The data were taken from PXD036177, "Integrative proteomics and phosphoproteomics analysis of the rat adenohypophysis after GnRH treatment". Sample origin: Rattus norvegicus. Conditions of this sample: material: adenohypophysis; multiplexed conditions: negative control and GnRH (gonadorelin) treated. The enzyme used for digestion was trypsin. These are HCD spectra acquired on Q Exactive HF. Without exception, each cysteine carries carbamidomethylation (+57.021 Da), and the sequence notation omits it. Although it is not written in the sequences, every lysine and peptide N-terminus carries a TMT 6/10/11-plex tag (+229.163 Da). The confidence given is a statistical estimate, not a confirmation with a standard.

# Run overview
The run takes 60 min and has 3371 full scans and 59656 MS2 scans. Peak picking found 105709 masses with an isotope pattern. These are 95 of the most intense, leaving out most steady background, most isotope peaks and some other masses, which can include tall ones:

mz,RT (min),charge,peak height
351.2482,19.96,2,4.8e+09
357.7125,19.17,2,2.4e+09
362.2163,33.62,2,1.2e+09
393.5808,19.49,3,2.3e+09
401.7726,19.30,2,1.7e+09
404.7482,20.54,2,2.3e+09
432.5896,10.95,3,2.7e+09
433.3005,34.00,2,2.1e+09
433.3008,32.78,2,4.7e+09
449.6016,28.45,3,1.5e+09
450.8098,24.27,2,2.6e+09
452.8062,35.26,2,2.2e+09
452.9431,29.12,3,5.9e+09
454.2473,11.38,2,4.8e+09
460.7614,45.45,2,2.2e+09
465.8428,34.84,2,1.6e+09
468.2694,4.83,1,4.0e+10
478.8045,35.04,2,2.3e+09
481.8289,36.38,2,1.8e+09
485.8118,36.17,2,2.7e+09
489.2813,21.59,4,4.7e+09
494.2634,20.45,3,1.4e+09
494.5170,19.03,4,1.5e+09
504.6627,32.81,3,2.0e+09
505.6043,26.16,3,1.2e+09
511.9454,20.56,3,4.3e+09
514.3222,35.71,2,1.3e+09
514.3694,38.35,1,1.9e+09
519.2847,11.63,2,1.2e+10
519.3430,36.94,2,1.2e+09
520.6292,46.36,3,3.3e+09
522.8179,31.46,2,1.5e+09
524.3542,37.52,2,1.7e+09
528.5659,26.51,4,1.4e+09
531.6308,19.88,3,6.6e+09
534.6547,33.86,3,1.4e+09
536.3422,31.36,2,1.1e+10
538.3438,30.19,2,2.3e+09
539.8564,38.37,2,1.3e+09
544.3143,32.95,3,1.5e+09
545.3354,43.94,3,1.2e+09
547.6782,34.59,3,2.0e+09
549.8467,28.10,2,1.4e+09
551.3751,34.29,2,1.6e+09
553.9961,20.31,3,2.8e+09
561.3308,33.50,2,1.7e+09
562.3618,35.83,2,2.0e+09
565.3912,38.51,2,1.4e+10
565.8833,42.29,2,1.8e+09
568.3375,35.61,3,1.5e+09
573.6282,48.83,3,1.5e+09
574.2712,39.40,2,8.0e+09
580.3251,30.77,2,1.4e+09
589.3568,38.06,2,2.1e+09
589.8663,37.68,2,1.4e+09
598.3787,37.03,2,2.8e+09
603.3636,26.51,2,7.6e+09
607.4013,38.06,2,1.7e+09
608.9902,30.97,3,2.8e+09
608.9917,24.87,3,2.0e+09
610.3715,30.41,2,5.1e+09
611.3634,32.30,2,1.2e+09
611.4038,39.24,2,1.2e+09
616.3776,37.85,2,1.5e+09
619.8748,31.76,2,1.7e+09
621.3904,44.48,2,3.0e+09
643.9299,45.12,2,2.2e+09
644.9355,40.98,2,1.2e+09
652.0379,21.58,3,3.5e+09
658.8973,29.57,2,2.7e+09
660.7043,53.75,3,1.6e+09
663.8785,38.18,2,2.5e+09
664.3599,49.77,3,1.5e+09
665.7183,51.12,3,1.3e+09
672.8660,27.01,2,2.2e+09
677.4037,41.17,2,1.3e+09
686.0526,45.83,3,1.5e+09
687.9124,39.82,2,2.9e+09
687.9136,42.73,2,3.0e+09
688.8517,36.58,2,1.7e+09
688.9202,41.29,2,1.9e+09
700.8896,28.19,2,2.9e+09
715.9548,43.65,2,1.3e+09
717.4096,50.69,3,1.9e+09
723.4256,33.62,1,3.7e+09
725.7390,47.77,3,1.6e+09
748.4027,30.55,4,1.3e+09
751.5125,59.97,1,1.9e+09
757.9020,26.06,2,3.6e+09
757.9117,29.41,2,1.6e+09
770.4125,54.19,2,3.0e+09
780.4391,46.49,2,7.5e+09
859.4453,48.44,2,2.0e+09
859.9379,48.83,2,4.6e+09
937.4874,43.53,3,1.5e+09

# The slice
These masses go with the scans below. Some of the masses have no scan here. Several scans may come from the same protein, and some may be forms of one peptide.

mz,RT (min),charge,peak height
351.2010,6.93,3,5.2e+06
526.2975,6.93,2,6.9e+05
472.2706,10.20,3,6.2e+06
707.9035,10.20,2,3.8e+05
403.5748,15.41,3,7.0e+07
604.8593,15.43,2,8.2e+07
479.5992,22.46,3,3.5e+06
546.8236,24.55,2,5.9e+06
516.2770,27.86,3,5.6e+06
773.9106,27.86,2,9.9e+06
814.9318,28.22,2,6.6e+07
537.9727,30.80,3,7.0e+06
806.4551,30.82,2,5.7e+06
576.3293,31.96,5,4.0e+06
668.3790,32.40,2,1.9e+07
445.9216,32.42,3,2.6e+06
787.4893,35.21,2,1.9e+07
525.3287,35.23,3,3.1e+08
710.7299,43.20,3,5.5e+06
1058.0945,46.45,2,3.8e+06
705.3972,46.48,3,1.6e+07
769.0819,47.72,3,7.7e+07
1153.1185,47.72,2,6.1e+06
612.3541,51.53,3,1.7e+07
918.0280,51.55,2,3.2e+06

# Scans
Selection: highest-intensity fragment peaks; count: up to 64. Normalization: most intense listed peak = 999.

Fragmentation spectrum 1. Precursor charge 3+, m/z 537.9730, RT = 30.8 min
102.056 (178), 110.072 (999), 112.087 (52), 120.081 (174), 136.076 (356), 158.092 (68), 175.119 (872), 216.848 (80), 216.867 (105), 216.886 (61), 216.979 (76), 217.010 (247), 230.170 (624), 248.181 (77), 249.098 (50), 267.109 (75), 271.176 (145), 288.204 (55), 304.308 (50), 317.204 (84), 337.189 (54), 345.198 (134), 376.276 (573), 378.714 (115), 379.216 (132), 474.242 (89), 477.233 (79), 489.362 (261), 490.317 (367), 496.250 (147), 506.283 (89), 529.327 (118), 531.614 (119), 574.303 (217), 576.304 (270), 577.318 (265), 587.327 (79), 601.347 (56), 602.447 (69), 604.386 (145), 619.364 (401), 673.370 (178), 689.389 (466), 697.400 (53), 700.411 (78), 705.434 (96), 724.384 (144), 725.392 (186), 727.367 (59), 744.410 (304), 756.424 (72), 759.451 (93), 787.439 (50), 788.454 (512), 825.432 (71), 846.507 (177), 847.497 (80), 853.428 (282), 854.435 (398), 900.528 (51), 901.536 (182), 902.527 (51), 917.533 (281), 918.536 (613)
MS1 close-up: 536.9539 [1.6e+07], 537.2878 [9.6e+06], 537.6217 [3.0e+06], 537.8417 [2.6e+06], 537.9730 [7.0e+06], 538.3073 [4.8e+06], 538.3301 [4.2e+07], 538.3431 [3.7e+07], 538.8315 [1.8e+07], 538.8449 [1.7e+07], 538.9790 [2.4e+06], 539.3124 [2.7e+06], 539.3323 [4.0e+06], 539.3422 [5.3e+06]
Best candidate: SQEVAYTDIK
Probability: 99%
Protein: Glycogen synthase kinase-3 alpha (Gsk3a, P18265)
Ion assignments:
102.056,imm. E
136.076,imm. Y
230.170,tag ion
317.204,b_1+
376.276,y_1+
489.362,y_2+
574.303,b_3+
604.386,y_3+
673.370,b_4+
705.434,y_4+
744.410,b_5+
Looks chimeric with: FEAFEHENK [z=3] - y_2+ 490.317, b_2+ 506.283, b_3+ 577.318, y_3+ 619.364, b_4+ 724.384, y_4+ 756.424, b_5+ 853.428

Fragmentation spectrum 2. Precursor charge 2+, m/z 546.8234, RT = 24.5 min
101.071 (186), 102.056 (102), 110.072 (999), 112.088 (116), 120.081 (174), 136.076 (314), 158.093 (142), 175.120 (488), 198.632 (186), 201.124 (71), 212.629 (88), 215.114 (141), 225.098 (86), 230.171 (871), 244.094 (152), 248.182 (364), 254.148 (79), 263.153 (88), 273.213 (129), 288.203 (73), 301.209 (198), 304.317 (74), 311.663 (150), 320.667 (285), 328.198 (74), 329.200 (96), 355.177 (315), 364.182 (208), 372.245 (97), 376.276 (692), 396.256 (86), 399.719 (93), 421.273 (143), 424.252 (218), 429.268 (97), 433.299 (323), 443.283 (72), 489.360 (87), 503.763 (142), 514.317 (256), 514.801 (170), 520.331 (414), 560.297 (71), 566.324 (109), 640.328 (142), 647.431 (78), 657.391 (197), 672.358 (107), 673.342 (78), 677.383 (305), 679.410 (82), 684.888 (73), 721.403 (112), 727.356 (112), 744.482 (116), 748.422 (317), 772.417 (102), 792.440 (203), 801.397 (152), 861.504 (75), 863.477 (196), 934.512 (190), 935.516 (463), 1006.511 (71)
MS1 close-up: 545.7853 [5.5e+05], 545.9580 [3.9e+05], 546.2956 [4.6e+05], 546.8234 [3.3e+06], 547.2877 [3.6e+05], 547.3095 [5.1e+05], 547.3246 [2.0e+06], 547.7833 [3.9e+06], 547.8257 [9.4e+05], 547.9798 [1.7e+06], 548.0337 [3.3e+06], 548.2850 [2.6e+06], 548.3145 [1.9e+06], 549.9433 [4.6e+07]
Best candidate: AAAAYALGR
Probability: 99%
Protein: Cullin-associated NEDD8-dissociated protein 2 (Cand2, Q9R0L4)
Ion assignments:
112.088,imm. R-NH3
136.076,imm. Y
158.093,y_1-NH3+
175.120,y_1+
215.114,y_2-NH3+
230.171,tag ion
273.213,a_1+
301.209,b_1+
328.198,y_3-NH3+
372.245,b_2+
443.283,b_3+
514.317,b_4+
677.383,b_5+
721.403,y_7+
748.422,b_6+
792.440,y_8+
861.504,b_7+
Looks chimeric with: GHTDSVQDISFDHSGK [z=4] - y_1+ 376.276, b_2+ 424.252, y_2+ 433.299, y_3+ 520.331, b_4+ 640.328, y_4+ 657.391, b_5+ 727.356, y_5+ 772.417

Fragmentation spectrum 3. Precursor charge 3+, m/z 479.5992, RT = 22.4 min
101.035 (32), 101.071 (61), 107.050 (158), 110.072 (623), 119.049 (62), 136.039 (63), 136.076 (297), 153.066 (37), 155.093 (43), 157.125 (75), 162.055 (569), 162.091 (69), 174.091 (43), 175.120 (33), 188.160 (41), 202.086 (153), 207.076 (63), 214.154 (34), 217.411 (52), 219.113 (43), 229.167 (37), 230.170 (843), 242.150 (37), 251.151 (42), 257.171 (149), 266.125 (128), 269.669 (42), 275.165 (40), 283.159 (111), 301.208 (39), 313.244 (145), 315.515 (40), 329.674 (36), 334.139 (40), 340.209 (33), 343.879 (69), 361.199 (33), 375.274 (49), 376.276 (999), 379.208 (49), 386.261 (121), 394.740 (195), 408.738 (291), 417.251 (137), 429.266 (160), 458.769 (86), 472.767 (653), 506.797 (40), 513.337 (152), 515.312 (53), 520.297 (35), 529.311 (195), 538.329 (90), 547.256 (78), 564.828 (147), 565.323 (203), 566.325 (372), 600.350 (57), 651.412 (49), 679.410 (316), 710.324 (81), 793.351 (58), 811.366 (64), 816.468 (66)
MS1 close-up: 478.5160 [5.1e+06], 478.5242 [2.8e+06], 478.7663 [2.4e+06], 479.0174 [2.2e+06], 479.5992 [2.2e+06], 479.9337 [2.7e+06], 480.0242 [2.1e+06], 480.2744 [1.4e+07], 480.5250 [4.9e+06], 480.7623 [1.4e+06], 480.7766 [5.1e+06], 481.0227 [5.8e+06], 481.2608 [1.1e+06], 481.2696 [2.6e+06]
Best candidate: N[+0.9840]DSYTLHK
Probability: 90%
Protein: 26S proteasome regulatory subunit 8 (Psmc5, P62198)
Ion assignments:
110.072,imm. H
136.076,imm. Y
230.170,tag ion
257.171,y_2++
376.276,y_1+
513.337,y_2+
547.256,b_3+
710.324,b_4+
793.351,b_5-H2O+
811.366,b_5+

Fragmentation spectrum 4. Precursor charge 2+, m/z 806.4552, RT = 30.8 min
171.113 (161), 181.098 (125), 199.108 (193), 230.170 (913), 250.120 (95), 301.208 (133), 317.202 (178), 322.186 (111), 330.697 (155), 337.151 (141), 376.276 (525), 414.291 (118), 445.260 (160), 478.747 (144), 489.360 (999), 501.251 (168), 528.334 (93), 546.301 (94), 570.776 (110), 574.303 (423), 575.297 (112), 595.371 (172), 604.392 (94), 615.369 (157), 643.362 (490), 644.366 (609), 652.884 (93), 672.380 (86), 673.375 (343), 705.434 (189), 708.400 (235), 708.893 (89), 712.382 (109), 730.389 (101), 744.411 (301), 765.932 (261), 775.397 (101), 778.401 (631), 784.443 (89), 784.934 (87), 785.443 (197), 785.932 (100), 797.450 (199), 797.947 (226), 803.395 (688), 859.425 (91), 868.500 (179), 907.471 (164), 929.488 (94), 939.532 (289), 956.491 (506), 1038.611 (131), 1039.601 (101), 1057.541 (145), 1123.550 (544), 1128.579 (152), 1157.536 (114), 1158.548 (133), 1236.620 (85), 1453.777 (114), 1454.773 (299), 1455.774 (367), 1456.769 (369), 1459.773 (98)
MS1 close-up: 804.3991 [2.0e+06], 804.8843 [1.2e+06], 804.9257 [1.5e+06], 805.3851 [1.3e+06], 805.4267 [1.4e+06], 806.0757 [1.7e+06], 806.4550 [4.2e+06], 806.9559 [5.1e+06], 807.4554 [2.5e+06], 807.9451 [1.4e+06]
The same neutral mass as scan 1, at another charge and at about the same time. The peaks in common include scan 1's b_1+, b_3+, b_4+, b_5+, y_1+, y_2+, y_3+ and y_4+.
Best candidate: SQEVAYTDIK
Probability: 99%
Protein: Glycogen synthase kinase-3 alpha (Gsk3a, P18265)
Ion assignments:
230.170,tag ion
317.202,b_1+
376.276,y_1+
445.260,b_2+
489.360,y_2+
574.303,b_3+
604.392,y_3+
673.375,b_4+
705.434,y_4+
744.411,b_5+
797.450,prec-H2O++
797.947,prec-NH3++
868.500,y_5+
907.471,b_6+
939.532,y_6+
1038.611,y_7+
1123.550,b_8+
1236.620,b_9+

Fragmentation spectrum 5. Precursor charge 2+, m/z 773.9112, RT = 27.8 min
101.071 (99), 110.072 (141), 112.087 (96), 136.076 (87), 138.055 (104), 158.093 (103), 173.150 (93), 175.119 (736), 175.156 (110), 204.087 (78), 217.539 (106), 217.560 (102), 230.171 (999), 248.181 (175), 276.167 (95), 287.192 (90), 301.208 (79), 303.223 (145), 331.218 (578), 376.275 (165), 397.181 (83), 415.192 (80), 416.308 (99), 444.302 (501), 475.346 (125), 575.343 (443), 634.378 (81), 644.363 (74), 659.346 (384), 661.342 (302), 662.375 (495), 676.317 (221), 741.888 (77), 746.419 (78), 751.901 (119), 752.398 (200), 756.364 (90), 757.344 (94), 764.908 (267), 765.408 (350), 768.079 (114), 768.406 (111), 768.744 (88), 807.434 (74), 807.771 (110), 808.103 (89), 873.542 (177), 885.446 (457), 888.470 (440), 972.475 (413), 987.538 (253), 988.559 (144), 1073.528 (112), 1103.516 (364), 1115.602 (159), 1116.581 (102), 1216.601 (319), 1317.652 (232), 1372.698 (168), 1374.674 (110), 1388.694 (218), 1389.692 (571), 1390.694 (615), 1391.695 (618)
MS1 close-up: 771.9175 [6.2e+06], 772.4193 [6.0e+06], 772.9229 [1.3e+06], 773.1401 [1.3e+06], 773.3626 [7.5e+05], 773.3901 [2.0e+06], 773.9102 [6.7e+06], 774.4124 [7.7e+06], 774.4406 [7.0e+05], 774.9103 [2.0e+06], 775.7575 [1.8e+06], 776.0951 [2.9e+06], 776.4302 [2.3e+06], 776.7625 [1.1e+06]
Best candidate: TLMSPEVQQER
Probability: 99%
Protein: Alpha-mannosidase (Man2a2, D4A4J3)
Ion assignments:
101.071,imm. Q
112.087,imm. R-NH3
158.093,y_1-NH3+
175.119,y_1+
230.171,tag ion
303.223,a_1+
331.218,b_1+
415.192,y_3-NH3+
416.308,a_2+
444.302,b_2+
575.343,b_3+
634.378,a_4+
644.363,b_4-H2O+
659.346,y_5+
662.375,b_4+
764.908,prec-H2O++
765.408,prec-H2O++ M+1
885.446,y_7+
888.470,b_6+
972.475,y_8+
987.538,b_7+
1103.516,y_9+
1115.602,b_8+
1216.601,y_10+
1372.698,b_10+

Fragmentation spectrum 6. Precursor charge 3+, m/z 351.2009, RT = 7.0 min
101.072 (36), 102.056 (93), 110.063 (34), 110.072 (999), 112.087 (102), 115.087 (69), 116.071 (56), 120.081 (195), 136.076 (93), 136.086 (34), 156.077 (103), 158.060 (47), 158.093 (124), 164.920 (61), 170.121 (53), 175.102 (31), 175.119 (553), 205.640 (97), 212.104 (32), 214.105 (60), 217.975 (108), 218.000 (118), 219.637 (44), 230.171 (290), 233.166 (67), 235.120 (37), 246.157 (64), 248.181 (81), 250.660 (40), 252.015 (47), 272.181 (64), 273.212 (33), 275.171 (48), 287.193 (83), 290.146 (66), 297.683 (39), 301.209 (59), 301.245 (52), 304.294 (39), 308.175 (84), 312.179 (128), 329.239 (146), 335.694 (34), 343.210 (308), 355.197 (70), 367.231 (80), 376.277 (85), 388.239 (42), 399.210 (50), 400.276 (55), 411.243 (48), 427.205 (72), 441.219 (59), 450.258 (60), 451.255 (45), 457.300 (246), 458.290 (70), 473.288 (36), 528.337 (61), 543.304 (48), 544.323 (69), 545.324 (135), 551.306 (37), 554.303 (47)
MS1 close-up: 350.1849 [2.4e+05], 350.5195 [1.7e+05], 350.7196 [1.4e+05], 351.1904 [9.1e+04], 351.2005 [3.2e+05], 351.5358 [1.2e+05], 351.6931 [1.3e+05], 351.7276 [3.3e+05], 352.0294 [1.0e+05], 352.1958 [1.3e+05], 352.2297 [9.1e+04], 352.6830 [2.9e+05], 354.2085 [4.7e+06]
Best candidate: VQHDPAR
Probability: 95%
Protein: Alpha-mannosidase (Man2a2, D4A4J3)
Ion assignments:
101.072,imm. Q
110.072,imm. H
112.087,imm. R-NH3
158.093,y_1-NH3+
175.119,y_1+
230.171,tag ion
246.157,y_2+
297.683,b_3++
301.245,a_1+
329.239,b_1+
343.210,y_3+
355.197,b_4++
457.300,b_2+

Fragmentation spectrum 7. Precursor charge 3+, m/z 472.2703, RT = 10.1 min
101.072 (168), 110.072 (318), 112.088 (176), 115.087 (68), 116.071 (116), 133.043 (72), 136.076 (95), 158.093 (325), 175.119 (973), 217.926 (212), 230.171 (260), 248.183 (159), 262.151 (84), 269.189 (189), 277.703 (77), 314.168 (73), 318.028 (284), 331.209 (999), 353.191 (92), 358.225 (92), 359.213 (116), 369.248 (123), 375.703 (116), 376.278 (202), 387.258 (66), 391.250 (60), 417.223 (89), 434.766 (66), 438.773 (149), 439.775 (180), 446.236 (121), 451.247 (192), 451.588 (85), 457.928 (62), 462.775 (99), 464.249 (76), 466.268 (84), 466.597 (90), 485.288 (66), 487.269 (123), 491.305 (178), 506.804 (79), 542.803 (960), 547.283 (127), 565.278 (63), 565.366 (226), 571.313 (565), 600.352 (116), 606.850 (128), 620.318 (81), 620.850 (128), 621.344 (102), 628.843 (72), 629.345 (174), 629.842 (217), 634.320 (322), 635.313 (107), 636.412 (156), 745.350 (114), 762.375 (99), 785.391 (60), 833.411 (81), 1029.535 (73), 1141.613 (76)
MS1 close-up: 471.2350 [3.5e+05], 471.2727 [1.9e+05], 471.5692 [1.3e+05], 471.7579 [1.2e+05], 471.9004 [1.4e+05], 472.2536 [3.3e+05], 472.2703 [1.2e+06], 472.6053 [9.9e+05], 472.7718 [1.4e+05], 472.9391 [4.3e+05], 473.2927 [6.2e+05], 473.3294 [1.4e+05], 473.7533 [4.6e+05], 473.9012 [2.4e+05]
Best candidate: RPVAQSTDGVR
Probability: 99%
Protein: SPRY domain-containing SOCS box protein 2 (Spsb2, Q5M877)
Ion assignments:
101.072,imm. Q
112.088,imm. R-NH3
158.093,y_1-NH3+
175.119,y_1+
230.171,tag ion
331.209,y_3+
391.250,b_5++
434.766,b_6++
446.236,y_4+
466.268,prec-H2O+++
466.597,prec-NH3+++
485.288,b_7++
542.803,b_8++
547.283,y_5+
565.366,b_3-NH3+
571.313,b_9++
620.850,b_10++
634.320,y_6+
745.350,y_7-NH3+
762.375,y_7+
833.411,y_8+
1029.535,y_10+
1141.613,b_9+

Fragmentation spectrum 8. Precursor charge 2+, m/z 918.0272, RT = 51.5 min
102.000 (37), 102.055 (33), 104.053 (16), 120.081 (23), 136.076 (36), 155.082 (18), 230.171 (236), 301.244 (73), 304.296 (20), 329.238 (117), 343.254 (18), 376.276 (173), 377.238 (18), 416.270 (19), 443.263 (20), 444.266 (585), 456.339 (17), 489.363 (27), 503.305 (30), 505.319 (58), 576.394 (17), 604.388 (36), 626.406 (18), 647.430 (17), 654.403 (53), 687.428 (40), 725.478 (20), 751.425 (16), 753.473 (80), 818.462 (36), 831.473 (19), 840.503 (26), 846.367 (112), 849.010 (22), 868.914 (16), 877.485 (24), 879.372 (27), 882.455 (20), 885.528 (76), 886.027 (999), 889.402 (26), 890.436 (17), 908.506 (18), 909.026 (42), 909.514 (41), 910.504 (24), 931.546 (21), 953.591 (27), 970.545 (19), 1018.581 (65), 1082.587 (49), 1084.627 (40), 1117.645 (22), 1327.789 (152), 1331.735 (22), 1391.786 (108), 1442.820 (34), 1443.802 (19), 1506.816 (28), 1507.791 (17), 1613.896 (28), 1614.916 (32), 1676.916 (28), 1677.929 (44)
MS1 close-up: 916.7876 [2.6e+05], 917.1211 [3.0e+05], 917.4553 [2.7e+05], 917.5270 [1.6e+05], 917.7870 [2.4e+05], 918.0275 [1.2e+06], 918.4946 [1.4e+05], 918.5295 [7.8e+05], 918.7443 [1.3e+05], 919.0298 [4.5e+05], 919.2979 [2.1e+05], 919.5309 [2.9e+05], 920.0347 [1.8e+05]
Best candidate: VDPLVSLMM[+15.9949]VEK
Probability: 99%
Protein: 26S proteasome regulatory subunit 8 (Psmc5, P62198)
Ion assignments:
102.055,imm. E
104.053,imm. M
230.171,tag ion
301.244,a_1+
329.238,b_1+
376.276,y_1+
416.270,a_2+
444.266,b_2+
505.319,y_2+
604.388,y_3+
626.406,a_4+
654.403,b_4+
687.428,y_4-CH4SO+
725.478,a_5+
751.425,y_4+
753.473,b_5+
818.462,y_5-CH4SO+
840.503,b_6+
882.455,y_5+
886.027,prec-CH4SO++
909.026,prec-H2O++
909.514,prec-NH3++
931.546,y_6-CH4SO+
953.591,b_7+
1018.581,y_7-CH4SO+
1082.587,y_7+
1084.627,b_8+
1117.645,y_8-CH4SO+
1327.789,y_10-CH4SO+
1391.786,y_10+
1442.820,y_11-CH4SO+
1506.816,y_11+

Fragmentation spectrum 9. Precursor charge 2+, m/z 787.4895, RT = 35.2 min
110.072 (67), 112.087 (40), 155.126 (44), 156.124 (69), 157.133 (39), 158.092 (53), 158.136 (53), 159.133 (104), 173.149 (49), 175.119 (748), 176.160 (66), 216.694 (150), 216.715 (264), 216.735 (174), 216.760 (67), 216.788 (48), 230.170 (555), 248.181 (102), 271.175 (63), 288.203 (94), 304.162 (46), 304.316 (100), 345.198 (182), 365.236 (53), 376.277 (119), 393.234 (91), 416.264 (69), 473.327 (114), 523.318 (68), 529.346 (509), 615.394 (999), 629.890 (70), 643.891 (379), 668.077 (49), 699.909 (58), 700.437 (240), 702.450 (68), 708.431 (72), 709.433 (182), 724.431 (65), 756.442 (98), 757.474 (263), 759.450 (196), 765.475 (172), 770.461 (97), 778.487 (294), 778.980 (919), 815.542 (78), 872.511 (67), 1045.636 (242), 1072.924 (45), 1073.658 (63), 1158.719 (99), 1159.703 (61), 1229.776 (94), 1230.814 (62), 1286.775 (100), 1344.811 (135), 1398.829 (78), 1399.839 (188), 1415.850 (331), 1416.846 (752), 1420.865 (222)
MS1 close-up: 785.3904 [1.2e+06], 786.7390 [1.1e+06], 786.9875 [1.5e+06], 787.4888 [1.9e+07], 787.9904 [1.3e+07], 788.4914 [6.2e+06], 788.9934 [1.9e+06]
Best candidate: DKLTELQLR
Probability: 99%
Protein: Tmed4 protein (Tmed4, B5DEM3)
Ion assignments:
112.087,imm. R-NH3
158.092,y_1-NH3+
175.119,y_1+
230.170,tag ion
271.175,y_2-NH3+
288.203,y_2+
345.198,b_1+
416.264,y_3+
523.318,b_5++
529.346,y_4+
615.394,y_8++
643.891,b_7++
700.437,b_8++
702.450,b_2+
759.450,y_6+
778.487,prec-H2O++
778.980,prec-NH3++
815.542,b_3+
872.511,y_7+
1045.636,b_5+
1158.719,b_6+
1229.776,y_8+
1286.775,b_7+
1399.839,b_8+

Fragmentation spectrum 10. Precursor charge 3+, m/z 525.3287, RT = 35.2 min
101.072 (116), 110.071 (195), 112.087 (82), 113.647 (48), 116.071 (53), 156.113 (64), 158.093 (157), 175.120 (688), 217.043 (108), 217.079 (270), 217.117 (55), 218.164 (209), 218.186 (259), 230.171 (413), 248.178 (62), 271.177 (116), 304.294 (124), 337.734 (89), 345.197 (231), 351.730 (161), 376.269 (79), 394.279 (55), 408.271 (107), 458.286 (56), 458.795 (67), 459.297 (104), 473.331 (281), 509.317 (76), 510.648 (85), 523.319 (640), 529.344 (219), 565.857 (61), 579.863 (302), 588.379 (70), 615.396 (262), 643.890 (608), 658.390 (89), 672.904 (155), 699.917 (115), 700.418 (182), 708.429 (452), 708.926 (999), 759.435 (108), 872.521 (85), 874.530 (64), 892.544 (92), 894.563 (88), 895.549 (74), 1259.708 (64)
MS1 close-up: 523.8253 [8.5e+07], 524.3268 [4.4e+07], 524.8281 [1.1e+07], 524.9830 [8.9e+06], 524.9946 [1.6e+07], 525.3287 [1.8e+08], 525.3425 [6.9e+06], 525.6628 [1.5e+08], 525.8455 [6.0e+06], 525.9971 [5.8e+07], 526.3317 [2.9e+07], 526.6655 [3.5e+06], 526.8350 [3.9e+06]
The same neutral mass as scan 9, in a different charge state and at about the same time. The peaks in common include that scan's b_1+, b_5++, b_7++, y_1+, y_4+, y_6+, y_7+ and y_8++.
Best candidate: DKLTELQLR
Probability: 99%
Protein: Tmed4 protein (Tmed4, B5DEM3)
Ion assignments:
101.072,imm. Q
112.087,imm. R-NH3
158.093,y_1-NH3+
175.120,y_1+
230.171,tag ion
271.177,y_2-NH3+
345.197,b_1+
351.730,b_2++
408.271,b_3++
458.795,b_4++
523.319,b_5++
529.344,y_4+
579.863,b_6++
615.396,y_8++
643.890,b_7++
658.390,y_5+
700.418,b_8++
759.435,y_6+
872.521,y_7+

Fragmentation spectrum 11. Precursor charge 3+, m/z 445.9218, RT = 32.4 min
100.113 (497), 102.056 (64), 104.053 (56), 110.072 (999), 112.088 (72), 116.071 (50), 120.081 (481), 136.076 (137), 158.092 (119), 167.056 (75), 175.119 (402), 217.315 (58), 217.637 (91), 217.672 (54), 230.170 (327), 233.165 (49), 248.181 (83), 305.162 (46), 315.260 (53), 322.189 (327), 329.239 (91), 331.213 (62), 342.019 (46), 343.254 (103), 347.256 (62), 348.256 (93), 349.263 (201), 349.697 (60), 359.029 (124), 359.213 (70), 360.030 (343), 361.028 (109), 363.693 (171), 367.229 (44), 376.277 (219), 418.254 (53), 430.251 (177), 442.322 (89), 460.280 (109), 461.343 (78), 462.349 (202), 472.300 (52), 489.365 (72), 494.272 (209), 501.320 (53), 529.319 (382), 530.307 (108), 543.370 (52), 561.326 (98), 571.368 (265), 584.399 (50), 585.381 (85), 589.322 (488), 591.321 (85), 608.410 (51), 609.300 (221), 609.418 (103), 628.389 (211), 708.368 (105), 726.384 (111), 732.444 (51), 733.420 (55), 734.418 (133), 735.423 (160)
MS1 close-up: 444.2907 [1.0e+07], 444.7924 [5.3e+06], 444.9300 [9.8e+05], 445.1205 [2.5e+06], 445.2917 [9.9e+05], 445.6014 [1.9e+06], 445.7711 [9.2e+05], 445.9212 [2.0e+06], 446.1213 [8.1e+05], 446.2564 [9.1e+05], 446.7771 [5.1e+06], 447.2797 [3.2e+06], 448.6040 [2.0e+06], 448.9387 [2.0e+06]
Best candidate: EAVVVDYGVR
Probability: 99%
Protein: Alpha-mannosidase (Man2a2, D4A4J3)
Ion assignments:
102.056,imm. E
112.088,imm. R-NH3
136.076,imm. Y
158.092,y_1-NH3+
175.119,y_1+
230.170,tag ion
331.213,y_3+
359.213,b_1+
430.251,b_2+
494.272,y_4+
501.320,a_3+
529.319,b_3+
609.300,y_5+
628.389,b_4+
708.368,y_6+

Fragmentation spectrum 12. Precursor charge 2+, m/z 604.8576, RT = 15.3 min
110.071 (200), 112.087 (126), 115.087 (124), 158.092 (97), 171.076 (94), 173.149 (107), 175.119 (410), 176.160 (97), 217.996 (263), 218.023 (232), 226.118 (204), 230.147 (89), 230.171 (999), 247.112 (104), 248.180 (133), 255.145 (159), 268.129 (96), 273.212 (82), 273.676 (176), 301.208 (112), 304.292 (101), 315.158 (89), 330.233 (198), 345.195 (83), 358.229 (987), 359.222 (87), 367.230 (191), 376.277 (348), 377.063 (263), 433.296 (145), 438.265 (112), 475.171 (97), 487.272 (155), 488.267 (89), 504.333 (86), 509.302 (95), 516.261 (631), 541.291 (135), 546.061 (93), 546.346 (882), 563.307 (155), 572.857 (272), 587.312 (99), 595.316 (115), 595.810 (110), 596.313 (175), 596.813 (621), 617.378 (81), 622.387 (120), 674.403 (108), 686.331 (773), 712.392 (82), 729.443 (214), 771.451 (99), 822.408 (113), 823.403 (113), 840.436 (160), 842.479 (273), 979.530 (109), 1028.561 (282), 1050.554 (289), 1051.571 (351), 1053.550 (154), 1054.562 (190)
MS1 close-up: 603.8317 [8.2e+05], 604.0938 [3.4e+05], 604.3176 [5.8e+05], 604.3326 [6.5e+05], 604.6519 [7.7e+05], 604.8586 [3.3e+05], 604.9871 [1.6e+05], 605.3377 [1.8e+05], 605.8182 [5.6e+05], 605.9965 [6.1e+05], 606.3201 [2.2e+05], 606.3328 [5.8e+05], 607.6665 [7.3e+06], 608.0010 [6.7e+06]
Best candidate: HAALLGGGQR
Probability: 90%
Protein: Propionyl-CoA carboxylase beta chain, mitochondrial (Pccb, P07633)
Ion assignments:
110.071,imm. H
112.087,imm. R-NH3
158.092,y_1-NH3+
175.119,y_1+
230.171,tag ion
367.230,b_1+
438.265,b_2+
509.302,b_3+
622.387,b_4+
771.451,y_8+
842.479,y_9+

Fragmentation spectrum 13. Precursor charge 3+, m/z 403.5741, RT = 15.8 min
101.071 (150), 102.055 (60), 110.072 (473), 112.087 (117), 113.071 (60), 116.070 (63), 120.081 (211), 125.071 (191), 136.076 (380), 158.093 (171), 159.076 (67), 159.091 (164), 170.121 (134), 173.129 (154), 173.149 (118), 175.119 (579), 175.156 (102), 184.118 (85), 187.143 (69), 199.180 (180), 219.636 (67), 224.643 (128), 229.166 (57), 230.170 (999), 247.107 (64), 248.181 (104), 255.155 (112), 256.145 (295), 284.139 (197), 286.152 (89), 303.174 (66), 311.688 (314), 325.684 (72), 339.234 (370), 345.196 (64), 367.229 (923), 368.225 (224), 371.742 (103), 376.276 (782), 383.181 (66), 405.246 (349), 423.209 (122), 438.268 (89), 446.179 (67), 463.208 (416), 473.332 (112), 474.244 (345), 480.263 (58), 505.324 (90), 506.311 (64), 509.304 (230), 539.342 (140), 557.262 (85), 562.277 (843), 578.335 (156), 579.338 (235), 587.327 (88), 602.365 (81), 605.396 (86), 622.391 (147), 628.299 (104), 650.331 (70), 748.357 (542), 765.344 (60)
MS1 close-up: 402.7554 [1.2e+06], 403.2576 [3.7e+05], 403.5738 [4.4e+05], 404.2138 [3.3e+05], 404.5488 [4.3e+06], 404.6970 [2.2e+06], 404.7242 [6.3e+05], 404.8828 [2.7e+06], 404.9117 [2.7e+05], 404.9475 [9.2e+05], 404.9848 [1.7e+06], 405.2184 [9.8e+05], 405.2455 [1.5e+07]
Same neutral mass as scan 12, in a different charge state. Recurring here: that scan's b_1+, b_2+, b_3+, b_4+ and y_1+.
Best candidate: HAALLGGGQR
Probability: 99%
Protein: Propionyl-CoA carboxylase beta chain, mitochondrial (Pccb, P07633)
Ion assignments:
101.071,imm. Q
110.072,imm. H
112.087,imm. R-NH3
158.093,y_1-NH3+
175.119,y_1+
184.118,b_1++
219.636,b_2++
230.170,tag ion
255.155,b_3++
286.152,y_2-NH3+
303.174,y_2+
339.234,a_1+
367.229,b_1+
438.268,b_2+
474.244,y_5+
509.304,b_3+
587.327,y_6+
622.391,b_4+

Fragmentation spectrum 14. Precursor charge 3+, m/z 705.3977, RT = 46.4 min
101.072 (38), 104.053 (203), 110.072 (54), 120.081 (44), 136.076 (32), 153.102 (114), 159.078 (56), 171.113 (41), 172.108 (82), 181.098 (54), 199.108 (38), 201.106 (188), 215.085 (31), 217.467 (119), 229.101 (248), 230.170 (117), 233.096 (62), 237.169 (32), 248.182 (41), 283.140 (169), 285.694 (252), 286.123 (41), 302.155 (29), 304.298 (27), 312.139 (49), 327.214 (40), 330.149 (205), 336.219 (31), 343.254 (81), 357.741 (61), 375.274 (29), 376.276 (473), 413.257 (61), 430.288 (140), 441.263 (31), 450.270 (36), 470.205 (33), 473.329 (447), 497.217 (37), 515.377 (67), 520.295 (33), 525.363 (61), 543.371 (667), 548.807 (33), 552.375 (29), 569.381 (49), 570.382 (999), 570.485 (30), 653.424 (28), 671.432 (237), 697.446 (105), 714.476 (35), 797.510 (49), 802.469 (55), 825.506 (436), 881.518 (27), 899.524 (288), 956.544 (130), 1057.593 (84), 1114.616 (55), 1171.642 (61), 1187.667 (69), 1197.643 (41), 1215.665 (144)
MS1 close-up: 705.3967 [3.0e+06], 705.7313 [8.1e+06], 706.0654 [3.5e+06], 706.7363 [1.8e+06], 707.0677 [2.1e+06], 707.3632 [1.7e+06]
Best candidate: ISLPGQMTGTPMTPPK
Probability: 99%
Protein: Golgi reassembly stacking protein 2 (Gorasp2, A0A8I6A616)
Ion assignments:
101.072,imm. Q
104.053,imm. M
159.078,internal TG
171.113,internal TP-CO
181.098,internal TP-H2O
199.108,internal TP
201.106,internal PM-CO
215.085,internal MT-H2O
229.101,internal PM
230.170,tag ion
233.096,internal MT
237.169,y_2++
283.140,internal PGQ
285.694,y_3++
312.139,internal TPM-H2O
327.214,y_4-H2O++
330.149,internal TPM
336.219,y_4++
343.254,b_1+
376.276,y_1+
430.288,b_2+
441.263,y_6-H2O++
450.270,y_6++
473.329,y_2+
515.377,a_3+
520.295,y_8-H2O++
525.363,b_3-H2O+
543.371,b_3+
552.375,y_3-H2O+
570.382,y_3+
653.424,y_4-H2O+
671.432,y_4+
697.446,b_5+
797.510,a_6+
802.469,y_5+
825.506,b_6+
881.518,y_6-H2O+
899.524,y_6+
956.544,b_7+
1057.593,b_8+
1114.616,b_9+
1187.667,a_10+
1197.643,b_10-H2O+
1215.665,b_10+

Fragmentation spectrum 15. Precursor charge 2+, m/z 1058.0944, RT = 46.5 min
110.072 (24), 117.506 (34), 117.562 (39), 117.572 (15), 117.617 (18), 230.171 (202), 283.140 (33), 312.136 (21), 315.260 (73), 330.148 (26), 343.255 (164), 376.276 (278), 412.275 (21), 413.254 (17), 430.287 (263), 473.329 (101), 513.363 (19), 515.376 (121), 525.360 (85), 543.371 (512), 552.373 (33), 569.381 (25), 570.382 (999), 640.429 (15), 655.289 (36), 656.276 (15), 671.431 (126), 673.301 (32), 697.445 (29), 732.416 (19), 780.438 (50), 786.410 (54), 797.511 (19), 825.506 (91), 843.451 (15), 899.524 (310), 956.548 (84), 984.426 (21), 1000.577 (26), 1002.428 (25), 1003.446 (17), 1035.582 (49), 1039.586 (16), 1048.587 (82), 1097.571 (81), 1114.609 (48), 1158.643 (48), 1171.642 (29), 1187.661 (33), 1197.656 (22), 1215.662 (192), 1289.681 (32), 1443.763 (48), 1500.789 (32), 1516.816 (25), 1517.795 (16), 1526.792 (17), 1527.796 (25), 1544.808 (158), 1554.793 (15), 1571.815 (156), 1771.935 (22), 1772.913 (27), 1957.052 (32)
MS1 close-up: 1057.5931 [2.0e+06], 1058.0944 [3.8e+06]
Best candidate: ISLPGQMTGTPMTPPK at M+1
Probability: 99%
Protein: Golgi reassembly stacking protein 2 (Gorasp2, A0A8I6A616)
Ion assignments:
230.171,tag ion
283.140,internal PGQ
312.136,internal TPM-H2O
315.260,a_1+
330.148,internal TPM
343.255,b_1+
376.276,y_1+
412.275,b_2-H2O+
430.287,b_2+
473.329,y_2+
515.376,a_3+
525.360,b_3-H2O+
543.371,b_3+
552.373,y_3-H2O+
570.382,y_3+
640.429,b_4+
671.431,y_4+
697.445,b_5+
786.410,y_13++
797.511,a_6+
825.506,b_6+
899.524,y_6+
956.548,b_7+
1000.577,y_7+
1039.586,b_8-H2O+
1048.587,prec-H2O++
1114.609,b_9+
1158.643,y_9+
1187.661,a_10+
1197.656,b_10-H2O+
1215.662,b_10+
1289.681,y_10+
1443.763,b_12+
1516.816,a_13+
1526.792,b_13-H2O+
1527.796,b_13-H2O+ M+1
1544.808,b_13+
1554.793,y_13-NH3+
1571.815,y_13+
1771.935,y_15+

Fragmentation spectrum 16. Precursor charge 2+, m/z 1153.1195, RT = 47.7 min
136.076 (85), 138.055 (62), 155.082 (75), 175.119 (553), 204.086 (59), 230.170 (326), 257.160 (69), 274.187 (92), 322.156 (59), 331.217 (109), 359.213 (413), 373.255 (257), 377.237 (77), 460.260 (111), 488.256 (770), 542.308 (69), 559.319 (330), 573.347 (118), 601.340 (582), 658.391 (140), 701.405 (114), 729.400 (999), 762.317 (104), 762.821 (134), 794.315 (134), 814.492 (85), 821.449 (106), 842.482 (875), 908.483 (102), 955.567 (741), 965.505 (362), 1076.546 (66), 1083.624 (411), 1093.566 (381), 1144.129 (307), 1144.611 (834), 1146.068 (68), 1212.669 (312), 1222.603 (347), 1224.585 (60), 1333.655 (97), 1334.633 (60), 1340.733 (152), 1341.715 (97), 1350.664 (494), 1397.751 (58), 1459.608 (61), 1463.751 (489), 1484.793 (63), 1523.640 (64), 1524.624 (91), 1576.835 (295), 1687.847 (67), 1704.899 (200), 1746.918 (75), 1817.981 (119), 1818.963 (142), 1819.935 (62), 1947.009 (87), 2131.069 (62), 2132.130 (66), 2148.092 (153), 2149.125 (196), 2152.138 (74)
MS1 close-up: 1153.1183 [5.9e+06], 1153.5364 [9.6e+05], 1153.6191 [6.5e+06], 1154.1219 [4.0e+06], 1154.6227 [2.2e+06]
Best candidate: EELQLLQEQGSYVGEVVR
Probability: 99%
Protein: 26S proteasome regulatory subunit 8 (Psmc5, P62198)
Ion assignments:
136.076,imm. Y
175.119,y_1+
230.170,tag ion
257.160,y_2-NH3+
274.187,y_2+
331.217,a_1+
359.213,b_1+
373.255,y_3+
460.260,a_2+
488.256,b_2+
559.319,y_5+
573.347,a_3+
601.340,b_3+
658.391,y_6+
701.405,a_4+
729.400,b_4+
814.492,a_5+
821.449,y_7+
842.482,b_5+
908.483,y_8+
955.567,b_6+
965.505,y_9+
1076.546,y_10-NH3+
1083.624,b_7+
1093.566,y_10+
1144.611,prec-NH3++
1212.669,b_8+
1222.603,y_11+
1340.733,b_9+
1350.664,y_12+
1397.751,b_10+
1463.751,y_13+
1484.793,b_11+
1576.835,y_14+
1704.899,y_15+
1746.918,b_13+
1817.981,y_16+
1947.009,y_17+

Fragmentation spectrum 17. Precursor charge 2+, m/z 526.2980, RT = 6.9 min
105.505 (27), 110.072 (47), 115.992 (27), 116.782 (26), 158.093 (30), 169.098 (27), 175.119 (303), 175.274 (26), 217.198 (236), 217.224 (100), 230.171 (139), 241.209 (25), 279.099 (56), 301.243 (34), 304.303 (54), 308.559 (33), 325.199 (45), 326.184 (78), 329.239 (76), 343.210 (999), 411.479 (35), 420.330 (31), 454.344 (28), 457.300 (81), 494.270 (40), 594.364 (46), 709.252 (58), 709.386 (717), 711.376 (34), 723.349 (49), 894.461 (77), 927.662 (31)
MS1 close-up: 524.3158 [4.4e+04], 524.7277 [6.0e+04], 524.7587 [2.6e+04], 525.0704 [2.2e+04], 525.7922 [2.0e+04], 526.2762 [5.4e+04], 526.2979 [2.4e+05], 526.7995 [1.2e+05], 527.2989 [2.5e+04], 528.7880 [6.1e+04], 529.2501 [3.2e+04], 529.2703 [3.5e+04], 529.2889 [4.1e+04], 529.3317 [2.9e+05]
The same neutral mass as scan 6, at another charge and at about the same time. Recurring here: that scan's b_1+, b_2+, y_1+ and y_3+.
Best candidate: VQHDPAR
Probability: 95%
Protein: Alpha-mannosidase (Man2a2, D4A4J3)
Ion assignments:
110.072,imm. H
158.093,y_1-NH3+
169.098,internal PA
175.119,y_1+
230.171,tag ion
301.243,a_1+
325.199,y_3-H2O+
326.184,y_3-NH3+
329.239,b_1+
343.210,y_3+
457.300,b_2+
709.386,b_4+
723.349,y_6+

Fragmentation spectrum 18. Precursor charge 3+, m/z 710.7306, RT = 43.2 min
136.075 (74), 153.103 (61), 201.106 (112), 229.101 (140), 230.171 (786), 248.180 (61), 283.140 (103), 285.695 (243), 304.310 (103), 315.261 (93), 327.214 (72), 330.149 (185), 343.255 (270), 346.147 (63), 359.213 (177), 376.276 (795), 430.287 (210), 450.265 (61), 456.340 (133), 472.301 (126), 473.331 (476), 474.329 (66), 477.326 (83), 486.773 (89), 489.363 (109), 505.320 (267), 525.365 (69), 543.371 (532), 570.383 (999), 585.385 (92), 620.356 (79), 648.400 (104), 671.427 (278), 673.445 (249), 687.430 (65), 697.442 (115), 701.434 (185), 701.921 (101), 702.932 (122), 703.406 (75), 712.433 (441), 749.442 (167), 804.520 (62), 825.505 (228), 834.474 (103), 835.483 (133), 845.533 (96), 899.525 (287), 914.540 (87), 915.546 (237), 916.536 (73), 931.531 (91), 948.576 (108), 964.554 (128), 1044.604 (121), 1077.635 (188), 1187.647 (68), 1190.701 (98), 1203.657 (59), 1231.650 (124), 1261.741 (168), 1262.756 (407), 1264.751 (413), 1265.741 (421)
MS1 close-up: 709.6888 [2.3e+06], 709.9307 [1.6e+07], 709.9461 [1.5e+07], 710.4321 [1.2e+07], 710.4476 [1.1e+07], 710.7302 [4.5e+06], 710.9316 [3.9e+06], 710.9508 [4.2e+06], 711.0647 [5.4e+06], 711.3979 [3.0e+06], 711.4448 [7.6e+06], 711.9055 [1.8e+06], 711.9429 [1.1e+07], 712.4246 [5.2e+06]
Compared with scan 14, this peptide measures about 16.00 Da heavier. Shared peaks include that scan's b_6+, y_1+, y_2+, y_3+, y_3++, y_4+, y_6+ and y_6++. Moved by the same mass: scan 14's b_10+ to 1231.650.
Best candidate: ISLPGQM[+15.9949]TGTPMTPPK
Probability: 99%
Protein: Golgi reassembly stacking protein 2 (Gorasp2, A0A8I6A616)
Ion assignments:
230.171,tag ion
283.140,internal PGQ
285.695,y_3++
315.261,a_1+
327.214,y_4-H2O++
330.149,internal TPM
343.255,b_1+
376.276,y_1+
430.287,b_2+
450.265,y_6++
473.331,y_2+
525.365,b_3-H2O+
543.371,b_3+
570.383,y_3+
671.427,y_4+
697.442,b_5+
825.505,b_6+
899.525,y_6+
1203.657,a_10+
1231.650,b_10+

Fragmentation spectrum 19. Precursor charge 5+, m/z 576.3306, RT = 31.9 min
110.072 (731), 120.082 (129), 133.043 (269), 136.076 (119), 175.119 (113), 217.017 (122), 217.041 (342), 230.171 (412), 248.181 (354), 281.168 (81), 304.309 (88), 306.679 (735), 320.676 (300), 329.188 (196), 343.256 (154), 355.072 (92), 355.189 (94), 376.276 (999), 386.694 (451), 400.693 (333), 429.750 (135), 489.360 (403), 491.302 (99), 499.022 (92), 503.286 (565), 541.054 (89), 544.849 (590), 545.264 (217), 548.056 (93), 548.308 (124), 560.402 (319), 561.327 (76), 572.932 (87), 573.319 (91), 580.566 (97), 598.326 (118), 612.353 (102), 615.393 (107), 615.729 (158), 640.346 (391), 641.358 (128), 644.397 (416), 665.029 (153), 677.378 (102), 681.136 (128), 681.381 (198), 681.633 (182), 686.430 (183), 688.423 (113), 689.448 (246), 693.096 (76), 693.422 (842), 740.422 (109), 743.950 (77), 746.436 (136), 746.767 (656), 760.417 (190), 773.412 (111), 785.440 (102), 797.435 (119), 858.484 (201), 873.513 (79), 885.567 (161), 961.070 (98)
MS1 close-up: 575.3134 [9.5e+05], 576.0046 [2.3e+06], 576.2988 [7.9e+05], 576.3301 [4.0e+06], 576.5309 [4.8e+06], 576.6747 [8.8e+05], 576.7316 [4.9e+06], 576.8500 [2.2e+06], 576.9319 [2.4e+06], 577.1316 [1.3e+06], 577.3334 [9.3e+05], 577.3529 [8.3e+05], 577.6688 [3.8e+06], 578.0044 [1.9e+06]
Best candidate: ICHCFSKDEKPVEAIK
Probability: 99%
Protein: DnaJ homolog subfamily C member 3 (Dnajc3, Q9R0T3)
Ion assignments:
110.072,imm. H
120.082,imm. F
133.043,imm. C(cam)
230.171,tag ion
320.676,b_3++
343.256,b_1+
376.276,y_1+
400.693,b_4++
489.360,y_2+
503.286,b_2+
560.402,y_3+
572.932,prec-NH3^5
612.353,a_3+
615.393,y_10+++
615.729,y_10+++ M+1
640.346,b_3+
644.397,y_11+++
665.029,b_10+++
686.430,y_8++
689.448,y_4+
693.422,y_12+++
743.950,y_9++
746.767,y_13+++
773.412,b_13+++
885.567,y_6+

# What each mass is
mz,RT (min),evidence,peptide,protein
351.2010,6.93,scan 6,VQHDPAR,Man2a2
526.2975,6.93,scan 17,VQHDPAR,Man2a2
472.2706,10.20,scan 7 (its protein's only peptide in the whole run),RPVAQSTDGVR,Spsb2 (rests on one peptide)
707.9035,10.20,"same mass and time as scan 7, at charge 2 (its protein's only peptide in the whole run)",RPVAQSTDGVR,Spsb2 (rests on one peptide)
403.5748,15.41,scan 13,HAALLGGGQR,Pccb
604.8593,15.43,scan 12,HAALLGGGQR,Pccb
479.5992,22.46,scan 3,N[+0.9840]DSYTLHK,Psmc5
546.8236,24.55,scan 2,AAAAYALGR,Cand2
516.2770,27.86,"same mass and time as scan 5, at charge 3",TLMSPEVQQER,Man2a2
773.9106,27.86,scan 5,TLMSPEVQQER,Man2a2
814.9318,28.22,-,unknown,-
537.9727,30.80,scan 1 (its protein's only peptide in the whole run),SQEVAYTDIK,Gsk3a (rests on one peptide)
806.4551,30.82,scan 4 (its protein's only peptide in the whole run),SQEVAYTDIK,Gsk3a (rests on one peptide)
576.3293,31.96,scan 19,ICHCFSKDEKPVEAIK,Dnajc3
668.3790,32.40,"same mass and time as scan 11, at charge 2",EAVVVDYGVR,Man2a2
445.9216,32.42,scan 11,EAVVVDYGVR,Man2a2
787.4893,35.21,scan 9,DKLTELQLR,Tmed4
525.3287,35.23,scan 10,DKLTELQLR,Tmed4
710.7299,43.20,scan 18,ISLPGQM[+15.9949]TGTPMTPPK,Gorasp2
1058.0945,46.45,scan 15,ISLPGQMTGTPMTPPK at M+1,Gorasp2
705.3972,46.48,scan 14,ISLPGQMTGTPMTPPK,Gorasp2
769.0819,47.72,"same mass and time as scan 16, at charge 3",EELQLLQEQGSYVGEVVR,Psmc5
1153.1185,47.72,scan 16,EELQLLQEQGSYVGEVVR,Psmc5
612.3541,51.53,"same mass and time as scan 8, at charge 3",VDPLVSLMM[+15.9949]VEK,Psmc5
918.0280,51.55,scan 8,VDPLVSLMM[+15.9949]VEK,Psmc5

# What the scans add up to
- Scans 3, 8 and 16: 3 peptides of 26S proteasome regulatory subunit 8 (Psmc5, P62198). These scans cover residues 61-78, 118-125 and 131-142 of its 406 residues.
- Scans 5, 6, 11 and 17: 3 peptides of Alpha-mannosidase (Man2a2, D4A4J3). These scans cover residues 29-35, 578-587 and 994-1004 of its 1164 residues.